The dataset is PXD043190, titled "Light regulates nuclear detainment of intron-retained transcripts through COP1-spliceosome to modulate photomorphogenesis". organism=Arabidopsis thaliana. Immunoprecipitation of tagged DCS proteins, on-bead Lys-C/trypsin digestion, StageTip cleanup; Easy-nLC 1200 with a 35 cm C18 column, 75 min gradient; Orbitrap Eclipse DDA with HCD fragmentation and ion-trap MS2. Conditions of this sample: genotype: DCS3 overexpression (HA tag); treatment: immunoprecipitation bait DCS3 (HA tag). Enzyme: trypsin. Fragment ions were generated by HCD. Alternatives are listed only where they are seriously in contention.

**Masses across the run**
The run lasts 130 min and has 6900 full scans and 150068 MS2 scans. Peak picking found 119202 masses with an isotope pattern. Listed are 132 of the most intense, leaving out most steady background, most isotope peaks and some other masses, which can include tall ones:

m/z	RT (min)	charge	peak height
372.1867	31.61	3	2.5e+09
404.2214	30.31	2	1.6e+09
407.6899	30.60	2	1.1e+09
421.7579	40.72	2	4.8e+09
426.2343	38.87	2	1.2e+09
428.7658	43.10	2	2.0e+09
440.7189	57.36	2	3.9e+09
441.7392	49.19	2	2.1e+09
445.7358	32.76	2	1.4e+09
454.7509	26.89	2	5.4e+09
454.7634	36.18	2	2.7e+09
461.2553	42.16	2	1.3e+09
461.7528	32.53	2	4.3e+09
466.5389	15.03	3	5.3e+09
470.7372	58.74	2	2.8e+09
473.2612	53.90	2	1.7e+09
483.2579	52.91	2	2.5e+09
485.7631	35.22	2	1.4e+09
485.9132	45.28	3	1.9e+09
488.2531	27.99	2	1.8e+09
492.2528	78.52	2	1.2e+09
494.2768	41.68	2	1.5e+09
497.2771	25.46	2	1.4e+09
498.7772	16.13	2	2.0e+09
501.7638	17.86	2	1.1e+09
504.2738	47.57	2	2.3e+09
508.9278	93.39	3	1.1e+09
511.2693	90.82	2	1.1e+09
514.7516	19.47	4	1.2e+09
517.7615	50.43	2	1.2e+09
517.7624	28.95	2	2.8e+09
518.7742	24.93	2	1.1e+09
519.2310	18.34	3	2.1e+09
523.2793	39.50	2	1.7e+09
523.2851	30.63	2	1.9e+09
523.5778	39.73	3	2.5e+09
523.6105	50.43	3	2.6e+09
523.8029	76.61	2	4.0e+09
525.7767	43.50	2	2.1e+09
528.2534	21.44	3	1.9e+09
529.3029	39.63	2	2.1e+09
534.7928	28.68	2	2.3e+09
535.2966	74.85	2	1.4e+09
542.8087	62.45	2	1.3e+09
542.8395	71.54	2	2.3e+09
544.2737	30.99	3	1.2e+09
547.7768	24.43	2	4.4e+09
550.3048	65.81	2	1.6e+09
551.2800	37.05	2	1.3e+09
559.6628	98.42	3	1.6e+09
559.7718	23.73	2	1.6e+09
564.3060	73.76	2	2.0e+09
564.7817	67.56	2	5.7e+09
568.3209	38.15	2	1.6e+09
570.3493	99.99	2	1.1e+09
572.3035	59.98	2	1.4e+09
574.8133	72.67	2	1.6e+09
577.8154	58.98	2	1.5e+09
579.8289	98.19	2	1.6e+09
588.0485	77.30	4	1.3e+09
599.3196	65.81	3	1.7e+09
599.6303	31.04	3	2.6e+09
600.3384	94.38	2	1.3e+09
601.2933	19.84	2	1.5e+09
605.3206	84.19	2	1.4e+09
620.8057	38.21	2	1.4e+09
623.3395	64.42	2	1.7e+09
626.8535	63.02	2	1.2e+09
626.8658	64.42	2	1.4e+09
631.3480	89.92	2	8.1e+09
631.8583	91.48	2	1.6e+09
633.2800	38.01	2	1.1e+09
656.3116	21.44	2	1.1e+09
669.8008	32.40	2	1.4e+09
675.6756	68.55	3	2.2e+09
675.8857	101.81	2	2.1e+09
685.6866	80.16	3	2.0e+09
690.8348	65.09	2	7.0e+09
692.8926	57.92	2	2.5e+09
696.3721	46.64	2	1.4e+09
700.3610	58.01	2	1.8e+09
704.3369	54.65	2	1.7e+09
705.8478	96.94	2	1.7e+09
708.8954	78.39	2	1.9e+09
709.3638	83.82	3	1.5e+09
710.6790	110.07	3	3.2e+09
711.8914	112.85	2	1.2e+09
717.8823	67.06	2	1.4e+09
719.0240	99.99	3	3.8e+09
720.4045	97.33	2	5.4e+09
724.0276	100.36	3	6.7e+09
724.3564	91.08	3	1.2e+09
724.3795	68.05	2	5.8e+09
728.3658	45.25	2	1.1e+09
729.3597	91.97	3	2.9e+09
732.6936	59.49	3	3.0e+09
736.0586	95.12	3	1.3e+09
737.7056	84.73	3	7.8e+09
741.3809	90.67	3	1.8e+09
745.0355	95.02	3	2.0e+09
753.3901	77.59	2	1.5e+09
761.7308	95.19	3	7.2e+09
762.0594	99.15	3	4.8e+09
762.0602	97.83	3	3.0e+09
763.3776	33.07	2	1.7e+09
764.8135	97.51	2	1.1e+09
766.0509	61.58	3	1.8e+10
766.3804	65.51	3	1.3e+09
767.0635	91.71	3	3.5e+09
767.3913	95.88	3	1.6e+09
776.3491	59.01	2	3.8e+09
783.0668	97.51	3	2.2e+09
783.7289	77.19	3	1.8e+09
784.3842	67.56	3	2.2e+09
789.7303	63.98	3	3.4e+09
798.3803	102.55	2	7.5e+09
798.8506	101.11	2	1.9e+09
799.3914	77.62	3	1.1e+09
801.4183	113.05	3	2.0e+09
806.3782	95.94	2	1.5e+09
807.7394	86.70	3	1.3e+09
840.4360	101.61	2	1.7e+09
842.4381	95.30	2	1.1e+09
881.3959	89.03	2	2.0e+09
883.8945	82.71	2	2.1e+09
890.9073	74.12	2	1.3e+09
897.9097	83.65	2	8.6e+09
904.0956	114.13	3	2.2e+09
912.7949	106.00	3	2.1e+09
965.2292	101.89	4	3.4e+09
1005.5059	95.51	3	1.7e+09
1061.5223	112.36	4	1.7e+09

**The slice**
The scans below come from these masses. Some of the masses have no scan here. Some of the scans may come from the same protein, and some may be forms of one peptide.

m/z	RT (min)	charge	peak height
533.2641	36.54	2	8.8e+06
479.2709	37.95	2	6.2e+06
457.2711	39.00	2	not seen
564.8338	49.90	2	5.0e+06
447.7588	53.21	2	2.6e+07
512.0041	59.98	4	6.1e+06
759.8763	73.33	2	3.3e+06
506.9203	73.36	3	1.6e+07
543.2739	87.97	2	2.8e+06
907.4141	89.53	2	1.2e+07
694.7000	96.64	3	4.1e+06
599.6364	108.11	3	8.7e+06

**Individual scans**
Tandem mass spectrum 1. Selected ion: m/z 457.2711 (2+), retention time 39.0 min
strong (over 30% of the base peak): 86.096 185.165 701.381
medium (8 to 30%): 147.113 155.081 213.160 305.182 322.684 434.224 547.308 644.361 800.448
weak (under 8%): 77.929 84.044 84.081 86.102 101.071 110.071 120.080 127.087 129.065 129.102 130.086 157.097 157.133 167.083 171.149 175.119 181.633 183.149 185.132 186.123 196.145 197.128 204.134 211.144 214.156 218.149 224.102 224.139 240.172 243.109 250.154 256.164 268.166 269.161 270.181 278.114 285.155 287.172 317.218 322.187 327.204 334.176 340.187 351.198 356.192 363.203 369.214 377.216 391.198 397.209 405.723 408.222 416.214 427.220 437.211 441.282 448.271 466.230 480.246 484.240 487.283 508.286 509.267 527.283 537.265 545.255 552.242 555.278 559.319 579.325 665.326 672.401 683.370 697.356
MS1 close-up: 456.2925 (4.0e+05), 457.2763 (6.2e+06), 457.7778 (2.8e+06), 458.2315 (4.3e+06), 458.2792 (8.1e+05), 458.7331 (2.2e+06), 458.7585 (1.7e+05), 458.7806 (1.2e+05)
Leading candidate: LVGPLESAK (confidence 0.99)
From: GDSL esterase/lipase At5g45950 (At5g45950, Q9FJ41)
Annotation: y1+ +K = 147.113, y2+ +A = 218.149, y3+ +S = 305.182, y4+ +E = 434.224, y5+ +L = 547.308, y6+ +P = 644.361, y6++ = 322.684, y7+ +G = 701.381, y7++ = 351.198, y8+ +V = 800.448, b2+ +LV = 213.160, b3+ +G = 270.181, y1-H2O+ = 129.102, y1-NH3+ = 130.086, y3-H2O+ = 287.172, y4-H2O+ = 416.214, y7-H2O+ = 683.370, a2+ = 185.165, internal GP-CO = 127.087, internal GP = 155.081, internal VG = 157.097, internal PL-CO = 183.149, internal PL = 211.144, internal GPL = 268.166, internal PLE = 340.187, internal GPLE = 397.209, internal PLES = 427.220, Imm-E-H2O = 84.044, Imm-K-NH3 = 84.081, Imm-L/I = 86.096

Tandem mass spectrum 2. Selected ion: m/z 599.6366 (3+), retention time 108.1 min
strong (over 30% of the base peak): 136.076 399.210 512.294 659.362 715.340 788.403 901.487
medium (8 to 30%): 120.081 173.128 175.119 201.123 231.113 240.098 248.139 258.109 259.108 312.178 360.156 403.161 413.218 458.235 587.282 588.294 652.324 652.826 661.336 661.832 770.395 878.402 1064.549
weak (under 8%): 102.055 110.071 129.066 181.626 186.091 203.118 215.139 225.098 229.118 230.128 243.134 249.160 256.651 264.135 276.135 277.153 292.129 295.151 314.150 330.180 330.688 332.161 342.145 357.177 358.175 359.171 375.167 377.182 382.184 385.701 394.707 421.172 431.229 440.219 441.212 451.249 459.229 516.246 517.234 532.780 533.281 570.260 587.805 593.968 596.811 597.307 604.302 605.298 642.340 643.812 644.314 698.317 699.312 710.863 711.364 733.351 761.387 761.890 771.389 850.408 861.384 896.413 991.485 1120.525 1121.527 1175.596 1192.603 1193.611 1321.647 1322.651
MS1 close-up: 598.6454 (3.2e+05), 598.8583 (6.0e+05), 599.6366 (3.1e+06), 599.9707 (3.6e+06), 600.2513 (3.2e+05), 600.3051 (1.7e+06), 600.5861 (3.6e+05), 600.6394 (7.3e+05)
Leading candidate: QFTVEQYIEFLSHR (confidence 0.99)
From: GDSL esterase/lipase At5g45950 (At5g45950, Q9FJ41)
Annotation: y1+ +R = 175.119, y2+ +H = 312.178, y3+ +S = 399.210, y4+ +L = 512.294, y4++ = 256.651, y5+ +F = 659.362, y5++ = 330.180, y6+ +E = 788.403, y6++ = 394.707, y7+ +I = 901.487, y7++ = 451.249, y8+ +Y = 1064.549, y8++ = 532.780, y9+ +Q = 1192.603, y9++ = 596.811, y10+ +E = 1321.647, y10++ = 661.336, y11++ +V = 710.863, y12++ +T = 761.387, b2+ +QF = 276.135, b3+ +T = 377.182, b5+ +VE = 605.298, b6+ +Q = 733.351, b7+ +Y = 896.413, y2-NH3+ = 295.151, y3-NH3+ = 382.184, y5-NH3+ = 642.340, y6-H2O+ = 770.395, y6-H2O++ = 385.701, y9-NH3+ = 1175.596, y9-H2O++ = 587.805, y9-NH3++ = 588.294, y10-H2O++ = 652.324, b2-NH3+ = 259.108, b3-H2O+ = 359.171, b3-NH3+ = 360.156, b4-H2O+ = 458.235, b4-NH3+ = 459.229, b5-H2O+ = 587.282, b6-H2O+ = 715.340, b7-H2O+ = 878.402, b8-H2O+ = 991.485, b9-H2O+ = 1120.525, a2+ = 248.139, precursor-NH3+++ = 593.968, internal TV-CO = 173.128, internal TV = 201.123, internal IE-CO = 215.139, internal SH = 225.098, internal VE = 229.118, internal EQ-H2O = 240.098, internal IE = 243.134, internal YI-CO = 249.160, internal EQ = 258.109, internal QY-CO = 264.135, internal YI = 277.153, internal QY = 292.129, internal VEQ = 357.177, internal EQY-H2O = 403.161, internal EQY = 421.172, Imm-E = 102.055, Imm-H = 110.071, Imm-F = 120.081, Imm-Y = 136.076, y8++ isotope = 533.281, y10-H2O++ isotope = 652.826, y11++ isotope = 711.364, y12++ isotope = 761.890, b9-H2O+ isotope = 1121.527, y9+ isotope = 1193.611, y10+ isotope = 1322.651

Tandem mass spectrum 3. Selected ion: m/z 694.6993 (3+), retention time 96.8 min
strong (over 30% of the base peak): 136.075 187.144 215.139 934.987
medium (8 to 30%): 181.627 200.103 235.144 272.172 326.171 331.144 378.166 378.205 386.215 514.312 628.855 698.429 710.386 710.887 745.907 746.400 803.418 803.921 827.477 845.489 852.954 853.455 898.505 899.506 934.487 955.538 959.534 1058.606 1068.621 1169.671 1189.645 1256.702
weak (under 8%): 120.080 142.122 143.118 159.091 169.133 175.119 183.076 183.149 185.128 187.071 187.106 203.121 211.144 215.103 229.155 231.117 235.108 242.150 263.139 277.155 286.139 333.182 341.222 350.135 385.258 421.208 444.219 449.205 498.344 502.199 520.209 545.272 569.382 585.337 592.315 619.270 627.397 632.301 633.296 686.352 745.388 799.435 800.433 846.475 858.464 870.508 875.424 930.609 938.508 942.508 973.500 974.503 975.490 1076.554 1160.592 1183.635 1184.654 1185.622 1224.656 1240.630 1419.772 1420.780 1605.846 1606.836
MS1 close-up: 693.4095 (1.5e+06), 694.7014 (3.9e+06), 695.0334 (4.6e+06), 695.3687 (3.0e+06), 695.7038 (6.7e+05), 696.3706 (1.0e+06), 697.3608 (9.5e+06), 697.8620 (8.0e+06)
Leading candidate: TIYVDAYSTIQEAIKNPR (confidence 0.99)
From: GDSL esterase/lipase At5g45950 (At5g45950, Q9FJ41)
Annotation: y1+ +R = 175.119, y2+ +P = 272.172, y3+ +N = 386.215, y4+ +K = 514.312, y5+ +I = 627.397, y6+ +A = 698.429, y7+ +E = 827.477, y8+ +Q = 955.538, y9+ +I = 1068.621, y10+ +T = 1169.671, y10++ = 585.337, y11+ +S = 1256.702, y11++ = 628.855, y12+ +Y = 1419.772, y12++ = 710.386, y13++ +A = 745.907, y14++ +D = 803.418, y15++ +V = 852.954, y16++ +Y = 934.487, b2+ +TI = 215.139, b3+ +Y = 378.205, y8-NH3+ = 938.508, a2+ = 187.144, internal AI = 185.128, internal DA = 187.071, internal VD = 215.103, internal AY = 235.108, internal YV-CO = 235.144, internal IQ = 242.150, internal YV = 263.139, internal IY = 277.155, internal VDA = 286.139, internal DAY = 350.135, internal YVD = 378.166, internal YVDA = 449.205, Imm-Y = 136.075, y12++ isotope = 710.887, y14++ isotope = 803.921, y15++ isotope = 853.455, y16++ isotope = 934.987, y12+ isotope = 1420.780

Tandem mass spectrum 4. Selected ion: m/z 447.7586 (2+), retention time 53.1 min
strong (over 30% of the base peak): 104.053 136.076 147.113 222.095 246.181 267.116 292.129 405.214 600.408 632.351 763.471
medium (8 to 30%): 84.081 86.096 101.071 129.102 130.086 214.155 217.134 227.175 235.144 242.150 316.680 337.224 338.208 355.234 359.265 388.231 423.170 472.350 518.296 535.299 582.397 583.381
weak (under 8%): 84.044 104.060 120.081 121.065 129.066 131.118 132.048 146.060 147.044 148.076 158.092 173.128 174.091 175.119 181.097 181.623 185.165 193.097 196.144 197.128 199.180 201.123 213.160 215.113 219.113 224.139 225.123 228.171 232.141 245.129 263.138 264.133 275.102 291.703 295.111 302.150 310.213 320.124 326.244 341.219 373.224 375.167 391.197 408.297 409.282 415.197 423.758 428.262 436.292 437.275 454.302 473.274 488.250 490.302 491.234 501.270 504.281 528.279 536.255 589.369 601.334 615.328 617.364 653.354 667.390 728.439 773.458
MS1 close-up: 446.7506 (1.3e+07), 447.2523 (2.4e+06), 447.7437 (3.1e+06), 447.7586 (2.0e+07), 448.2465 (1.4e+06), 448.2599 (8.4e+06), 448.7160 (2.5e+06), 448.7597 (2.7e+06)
Leading candidate: MYQIIVK (confidence 0.99)
From: GDSL esterase/lipase At5g45950 (At5g45950, Q9FJ41)
Annotation: y1+ +K = 147.113, y2+ +V = 246.181, y3+ +I = 359.265, y4+ +I = 472.350, y5+ +Q = 600.408, y6+ +Y = 763.471, b2+ +MY = 295.111, b3+ +Q = 423.170, b4+ +I = 536.255, y1-H2O+ = 129.102, y1-NH3+ = 130.086, y2-H2O+ = 228.171, y5-NH3+ = 583.381, a2+ = 267.116, internal IV-CO = 185.165, internal II-CO = 199.180, internal IV = 213.160, internal QI-CO = 214.155, internal II = 227.175, internal QI = 242.150, internal YQ-CO = 264.133, internal YQ = 292.129, internal IIV = 326.244, internal QII = 355.234, internal YQI = 405.214, internal QIIV = 454.302, internal YQII = 518.296, Imm-Q-NH3 = 84.044, Imm-K-NH3 = 84.081, Imm-L/I = 86.096, Imm-Q = 101.071, Imm-M = 104.053, Imm-Y = 136.076

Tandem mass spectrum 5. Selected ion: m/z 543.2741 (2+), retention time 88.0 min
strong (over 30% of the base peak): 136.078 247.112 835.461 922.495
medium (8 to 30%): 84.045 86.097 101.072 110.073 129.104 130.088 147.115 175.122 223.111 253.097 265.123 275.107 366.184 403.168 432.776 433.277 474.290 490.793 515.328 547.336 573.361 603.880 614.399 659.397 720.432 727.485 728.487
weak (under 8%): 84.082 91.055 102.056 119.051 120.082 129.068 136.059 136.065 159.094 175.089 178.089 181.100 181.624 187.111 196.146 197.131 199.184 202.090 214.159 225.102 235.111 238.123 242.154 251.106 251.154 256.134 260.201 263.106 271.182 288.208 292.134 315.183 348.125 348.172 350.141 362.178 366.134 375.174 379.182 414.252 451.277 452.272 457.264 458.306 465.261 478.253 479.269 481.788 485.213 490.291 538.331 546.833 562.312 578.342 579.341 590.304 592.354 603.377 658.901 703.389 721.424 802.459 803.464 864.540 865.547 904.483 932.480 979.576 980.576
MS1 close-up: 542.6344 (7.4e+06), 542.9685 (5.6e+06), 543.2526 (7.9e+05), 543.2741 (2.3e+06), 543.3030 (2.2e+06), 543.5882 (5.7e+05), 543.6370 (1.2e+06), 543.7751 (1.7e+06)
Leading candidate: YSDFVWLR (confidence 0.99)
From: Sorting nexin 1 (SNX1, Q9FG38)
Annotation: y1+ +R = 175.122, y2+ +L = 288.208, y3+ +W = 474.290, y4+ +V = 573.361, y5+ +F = 720.432, y6+ +D = 835.461, y7+ +S = 922.495, b2+ +YS = 251.106, b3+ +D = 366.134, y2-NH3+ = 271.182, y3-NH3+ = 457.264, y7-H2O+ = 904.483, b3-H2O+ = 348.125, a2+ = 223.111, internal SDF = 350.141, internal DFV = 362.178, Imm-L/I = 86.097, Imm-F = 120.082, Imm-Y = 136.078, Imm-W = 159.094
Another precursor seems to contribute: EYQIIDHLVGPTLK/3 at m/z 542.63, with y1+ = 147.115, y2+ = 260.201, y4+ = 458.306, y5+ = 515.328, y6+ = 614.399, y7+ = 727.485, y8+ = 864.540, y9+ = 979.576

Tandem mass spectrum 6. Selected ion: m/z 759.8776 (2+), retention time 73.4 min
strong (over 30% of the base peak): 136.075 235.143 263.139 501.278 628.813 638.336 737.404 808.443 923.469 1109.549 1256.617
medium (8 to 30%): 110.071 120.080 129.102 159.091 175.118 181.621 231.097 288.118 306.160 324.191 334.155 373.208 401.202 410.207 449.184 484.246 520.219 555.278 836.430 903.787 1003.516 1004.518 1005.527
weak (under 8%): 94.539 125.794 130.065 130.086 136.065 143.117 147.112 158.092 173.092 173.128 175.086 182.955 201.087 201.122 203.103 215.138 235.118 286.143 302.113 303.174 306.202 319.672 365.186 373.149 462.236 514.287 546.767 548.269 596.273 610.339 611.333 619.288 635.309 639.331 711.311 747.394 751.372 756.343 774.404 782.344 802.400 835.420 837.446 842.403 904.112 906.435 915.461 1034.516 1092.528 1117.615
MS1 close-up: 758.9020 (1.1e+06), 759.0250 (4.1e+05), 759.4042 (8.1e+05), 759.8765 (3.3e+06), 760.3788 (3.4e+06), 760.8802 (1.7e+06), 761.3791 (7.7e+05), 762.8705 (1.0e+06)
Leading candidate: YVFWDAVHPTQR (confidence 0.99)
From: GDSL esterase/lipase At5g45950 (At5g45950, Q9FJ41)
Annotation: y1+ +R = 175.118, y2+ +Q = 303.174, y4+ +PT = 501.278, y5+ +H = 638.336, y6+ +V = 737.404, y7+ +A = 808.443, y8+ +D = 923.469, y8++ = 462.236, y9+ +W = 1109.549, y9++ = 555.278, y10+ +F = 1256.617, y10++ = 628.813, b2+ +YV = 263.139, b3+ +F = 410.207, b5+ +WD = 711.311, b6+ +A = 782.344, y1-NH3+ = 158.092, y4-NH3+ = 484.246, y8-NH3+ = 906.435, y9-NH3+ = 1092.528, y9-NH3++ = 546.767, a2+ = 235.143, internal HP = 235.118, internal WD = 302.113, internal FW-CO = 306.160, internal FW = 334.155, internal WDA = 373.149, internal FWD = 449.184, internal FWDA = 520.219, Imm-H = 110.071, Imm-F = 120.080, Imm-Y = 136.075, Imm-W = 159.091

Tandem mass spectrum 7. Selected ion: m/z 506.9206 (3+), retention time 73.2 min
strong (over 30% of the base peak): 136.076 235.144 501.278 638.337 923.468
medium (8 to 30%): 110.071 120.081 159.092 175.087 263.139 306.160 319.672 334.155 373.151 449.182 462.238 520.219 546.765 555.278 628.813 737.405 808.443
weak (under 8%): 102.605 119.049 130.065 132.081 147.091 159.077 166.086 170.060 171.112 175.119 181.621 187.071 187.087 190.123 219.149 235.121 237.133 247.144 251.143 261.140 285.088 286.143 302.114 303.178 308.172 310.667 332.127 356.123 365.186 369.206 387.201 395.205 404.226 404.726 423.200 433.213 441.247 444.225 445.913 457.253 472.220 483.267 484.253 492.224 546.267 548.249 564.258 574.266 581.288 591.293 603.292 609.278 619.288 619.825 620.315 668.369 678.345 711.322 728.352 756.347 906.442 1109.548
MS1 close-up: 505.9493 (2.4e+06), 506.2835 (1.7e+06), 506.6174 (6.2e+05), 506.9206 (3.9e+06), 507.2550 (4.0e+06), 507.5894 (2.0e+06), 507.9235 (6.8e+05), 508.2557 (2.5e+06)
Same neutral mass as scan 6, in a different charge state and at about the same time. The peaks in common include that scan's y5+, y6+, y7+, y8+, y8++, y9+, y9++ and y10++.
Leading candidate: YVFWDAVHPTQR (confidence 0.99)
From: GDSL esterase/lipase At5g45950 (At5g45950, Q9FJ41)
Annotation: y1+ +R = 175.119, y2+ +Q = 303.178, y3+ +T = 404.226, y4+ +P = 501.278, y4++ = 251.143, y5+ +H = 638.337, y5++ = 319.672, y6+ +V = 737.405, y6++ = 369.206, y7+ +A = 808.443, y7++ = 404.726, y8+ +D = 923.468, y8++ = 462.238, y9+ +W = 1109.548, y9++ = 555.278, y10++ +F = 628.813, y11++ +V = 678.345, b2+ +YV = 263.139, y3-NH3+ = 387.201, y4-H2O+ = 483.267, y4-NH3+ = 484.253, y5-H2O++ = 310.667, y8-NH3+ = 906.442, y9-H2O++ = 546.267, y9-NH3++ = 546.765, a2+ = 235.144, internal DA-CO = 159.077, internal AV = 171.112, internal DA = 187.071, internal VF-CO = 219.149, internal HP = 235.121, internal VH = 237.133, internal VF = 247.144, internal WD = 302.114, internal FW-CO = 306.160, internal AVH = 308.172, internal FW = 334.155, internal WDA = 373.151, internal DAVH = 423.200, internal FWD = 449.182, internal WDAV = 472.220, internal FWDA = 520.219, internal VFWD = 548.249, Imm-H = 110.071, Imm-F = 120.081, Imm-Y = 136.076, Imm-W = 159.092

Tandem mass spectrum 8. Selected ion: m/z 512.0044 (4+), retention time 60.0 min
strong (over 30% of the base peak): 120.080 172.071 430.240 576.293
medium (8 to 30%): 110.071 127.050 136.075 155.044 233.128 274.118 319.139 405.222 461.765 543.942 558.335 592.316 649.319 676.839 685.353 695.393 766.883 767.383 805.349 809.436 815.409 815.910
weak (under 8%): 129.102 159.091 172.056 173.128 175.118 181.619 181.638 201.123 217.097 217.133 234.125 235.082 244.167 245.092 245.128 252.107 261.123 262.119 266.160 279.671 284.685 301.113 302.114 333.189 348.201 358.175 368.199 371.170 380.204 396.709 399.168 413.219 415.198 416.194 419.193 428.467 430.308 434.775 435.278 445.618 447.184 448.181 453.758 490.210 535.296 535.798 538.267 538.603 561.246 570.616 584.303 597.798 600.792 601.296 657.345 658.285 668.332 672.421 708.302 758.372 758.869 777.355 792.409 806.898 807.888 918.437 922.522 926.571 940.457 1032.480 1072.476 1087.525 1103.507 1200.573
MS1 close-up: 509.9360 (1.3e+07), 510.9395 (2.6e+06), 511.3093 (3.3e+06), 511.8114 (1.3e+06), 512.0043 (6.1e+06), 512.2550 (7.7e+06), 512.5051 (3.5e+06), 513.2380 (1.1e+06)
Leading candidate: GNFPPYGENFINHKPTGR (confidence 0.99)
From: GDSL esterase/lipase At5g45950 (At5g45950, Q9FJ41)
Annotation: y1+ +R = 175.118, y3+ +TG = 333.189, y4+ +P = 430.240, y5+ +K = 558.335, y5++ = 279.671, y6+ +H = 695.393, y6++ = 348.201, y7+ +N = 809.436, y7++ = 405.222, y8+ +I = 922.522, y8++ = 461.765, y9++ +F = 535.296, y10++ +N = 592.316, y12++ +GE = 685.353, y13++ +Y = 766.883, y14++ +P = 815.409, y14+++ = 543.942, y15+++ +P = 576.293, b2+ +GN = 172.071, b3+ +F = 319.139, b4+ +P = 416.194, y7-NH3+ = 792.409, y7-NH3++ = 396.709, y12-NH3++ = 676.839, y13-NH3++ = 758.372, y14-NH3++ = 806.898, b2-NH3+ = 155.044, b3-NH3+ = 302.114, b4-NH3+ = 399.168, internal FP-CO = 217.133, internal PY-CO = 233.128, internal NF-CO = 234.125, internal FP = 245.128, internal NH = 252.107, internal PY = 261.123, internal NF = 262.119, internal HK = 266.160, internal GEN = 301.113, internal PPY = 358.175, internal NHK = 380.204, internal PPYG = 415.198, internal PYGE = 447.184, internal GENF = 448.181, internal PPYGEN = 658.285, internal PYGENF = 708.302, Imm-H = 110.071, Imm-F = 120.080, Imm-Y = 136.075, y9++ isotope = 535.798, y13-NH3++ isotope = 758.869, y13++ isotope = 767.383, y14++ isotope = 815.910

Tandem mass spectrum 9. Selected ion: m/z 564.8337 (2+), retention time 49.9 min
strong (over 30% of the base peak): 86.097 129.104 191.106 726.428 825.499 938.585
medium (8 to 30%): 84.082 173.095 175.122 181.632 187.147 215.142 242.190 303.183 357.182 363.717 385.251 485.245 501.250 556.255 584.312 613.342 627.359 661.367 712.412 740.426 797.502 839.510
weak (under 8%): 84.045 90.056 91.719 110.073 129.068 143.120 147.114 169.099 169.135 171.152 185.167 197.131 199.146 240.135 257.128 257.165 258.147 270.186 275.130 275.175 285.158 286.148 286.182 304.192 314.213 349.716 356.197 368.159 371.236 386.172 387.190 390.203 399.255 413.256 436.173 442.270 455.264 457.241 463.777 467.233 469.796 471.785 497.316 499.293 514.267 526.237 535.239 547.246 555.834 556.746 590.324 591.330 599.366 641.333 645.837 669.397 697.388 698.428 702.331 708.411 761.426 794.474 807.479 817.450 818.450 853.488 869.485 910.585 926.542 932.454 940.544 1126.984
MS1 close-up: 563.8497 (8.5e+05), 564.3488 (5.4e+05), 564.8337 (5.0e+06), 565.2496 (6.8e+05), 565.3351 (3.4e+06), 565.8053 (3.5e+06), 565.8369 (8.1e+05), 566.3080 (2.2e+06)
Leading candidate: IKEAGGAVVLTA (confidence 0.99)
From: Large ribosomal subunit protein uL15y (RPL27AB, Q9LR33) (or a close relative)
Annotation: y1+ +A = 90.056, y2+ +T = 191.106, y3+ +L = 304.192, b2+ +IK = 242.190, b3+ +E = 371.236, b4+ +A = 442.270, b5+ +G = 499.293, b7+ +GA = 627.359, b8+ +V = 726.428, b8++ = 363.717, b9+ +V = 825.499, b9++ = 413.256, b10+ +L = 938.585, b10++ = 469.796, y2-H2O+ = 173.095, y3-H2O+ = 286.182, y4-H2O+ = 385.251, y8-H2O+ = 669.397, y10-H2O+ = 869.485, b8-H2O+ = 708.411, b9-H2O+ = 807.479, a7+ = 599.366, a8+ = 698.428, a9+ = 797.502, a10+ = 910.585, precursor-H2O++ = 555.834, internal AG = 129.068, internal VV-CO = 171.152, internal LT-CO = 187.147, internal LT-H2O = 197.131, internal VV = 199.146, internal LT = 215.142, internal AGGA = 257.128, internal KE = 258.147, internal AVV = 270.186, internal GGAV = 285.158, internal VLT = 314.213, Imm-E-H2O = 84.045, Imm-K-NH3 = 84.082, Imm-L/I = 86.097

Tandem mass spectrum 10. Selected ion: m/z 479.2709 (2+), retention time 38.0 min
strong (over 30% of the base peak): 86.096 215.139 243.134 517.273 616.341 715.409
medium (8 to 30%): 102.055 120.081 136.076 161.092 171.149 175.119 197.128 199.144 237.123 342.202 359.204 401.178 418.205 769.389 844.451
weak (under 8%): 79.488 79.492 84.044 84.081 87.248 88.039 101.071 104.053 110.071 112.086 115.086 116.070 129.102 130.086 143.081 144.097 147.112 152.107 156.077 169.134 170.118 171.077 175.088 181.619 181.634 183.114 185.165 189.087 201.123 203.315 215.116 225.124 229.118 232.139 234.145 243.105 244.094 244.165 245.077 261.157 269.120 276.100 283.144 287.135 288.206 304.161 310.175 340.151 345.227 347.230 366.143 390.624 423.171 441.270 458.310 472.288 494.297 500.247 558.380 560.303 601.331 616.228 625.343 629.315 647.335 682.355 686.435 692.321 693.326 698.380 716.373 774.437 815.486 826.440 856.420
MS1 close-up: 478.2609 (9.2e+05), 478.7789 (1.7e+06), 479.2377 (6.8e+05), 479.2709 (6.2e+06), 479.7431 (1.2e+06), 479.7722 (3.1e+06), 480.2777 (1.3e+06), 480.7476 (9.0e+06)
Leading candidate: IEVVLNDR (confidence 0.80)
From: Ubiquitin-like protein 5 (UBL5, Q9FGZ9), if the peptide is right
Annotation: y1+ +R = 175.119, y4+ +LND = 517.273, y5+ +V = 616.341, y6+ +V = 715.409, y7+ +E = 844.451, b2+ +IE = 243.134, b3+ +V = 342.202, b4+ +V = 441.270, y4-NH3+ = 500.247, y6-NH3+ = 698.380, y7-H2O+ = 826.440, b2-H2O+ = 225.124, a2+ = 215.139, internal VV-CO = 171.149, internal VV = 199.144, internal EV-CO = 201.123, internal EV = 229.118, Imm-E-H2O = 84.044, Imm-L/I = 86.096, Imm-D = 88.039, Imm-E = 102.055, Imm-R-NH3 = 112.086

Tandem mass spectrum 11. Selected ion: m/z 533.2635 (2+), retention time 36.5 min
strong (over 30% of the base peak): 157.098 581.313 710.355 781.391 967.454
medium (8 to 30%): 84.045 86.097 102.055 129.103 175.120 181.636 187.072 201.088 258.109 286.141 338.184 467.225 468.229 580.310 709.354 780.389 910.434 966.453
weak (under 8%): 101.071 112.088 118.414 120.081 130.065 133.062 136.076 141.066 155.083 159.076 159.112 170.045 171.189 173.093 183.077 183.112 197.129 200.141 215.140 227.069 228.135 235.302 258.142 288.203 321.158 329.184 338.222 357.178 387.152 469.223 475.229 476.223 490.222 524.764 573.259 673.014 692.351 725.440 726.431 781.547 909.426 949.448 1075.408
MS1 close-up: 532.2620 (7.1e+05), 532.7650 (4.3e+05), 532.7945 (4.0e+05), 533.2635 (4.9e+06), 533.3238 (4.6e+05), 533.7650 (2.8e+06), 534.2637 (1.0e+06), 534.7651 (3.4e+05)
Leading candidate: VGEAEIEYR (confidence 0.99)
From: Sorting nexin 1 (SNX1, Q9FG38)
Annotation: y1+ +R = 175.120, y2+ +Y = 338.184, y3+ +E = 467.225, y4+ +I = 580.310, y5+ +E = 709.354, y6+ +A = 780.389, y7+ +E = 909.426, y8+ +G = 966.453, b2+ +VG = 157.098, b3+ +E = 286.141, b4+ +A = 357.178, y2-NH3+ = 321.158, a2+ = 129.103, a3+ = 258.142, a4+ = 329.184, internal GEA = 258.109, internal GEAE = 387.152, Imm-E-H2O = 84.045, Imm-L/I = 86.097, Imm-E = 102.055, Imm-R-NH3 = 112.088, Imm-Y = 136.076

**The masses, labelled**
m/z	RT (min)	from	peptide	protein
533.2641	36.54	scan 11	VGEAEIEYR	SNX1
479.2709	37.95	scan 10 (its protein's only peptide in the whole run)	IEVVLNDR (uncertain)	UBL5, if the peptide is right (rests on one peptide)
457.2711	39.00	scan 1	LVGPLESAK	At5g45950
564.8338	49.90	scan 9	IKEAGGAVVLTA	RPL27AB (or a close relative)
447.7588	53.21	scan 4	MYQIIVK	At5g45950
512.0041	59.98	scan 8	GNFPPYGENFINHKPTGR	At5g45950
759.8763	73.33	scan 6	YVFWDAVHPTQR	At5g45950
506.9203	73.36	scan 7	YVFWDAVHPTQR	At5g45950
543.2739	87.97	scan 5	YSDFVWLR	SNX1
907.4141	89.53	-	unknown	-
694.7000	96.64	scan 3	TIYVDAYSTIQEAIKNPR	At5g45950
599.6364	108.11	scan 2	QFTVEQYIEFLSHR	At5g45950

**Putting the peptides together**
- Scans 1, 2, 3, 4, 6, 7 and 8: 6 peptides of GDSL esterase/lipase At5g45950 (At5g45950, Q9FJ41). These scans cover residues 63-80, 156-164, 193-206, 275-292 and 327-345 of its 357 residues.
- Scans 5 and 11: 2 peptides of Sorting nexin 1 (SNX1, Q9FG38). These scans cover residues 68-75 and 324-332 of its 402 residues.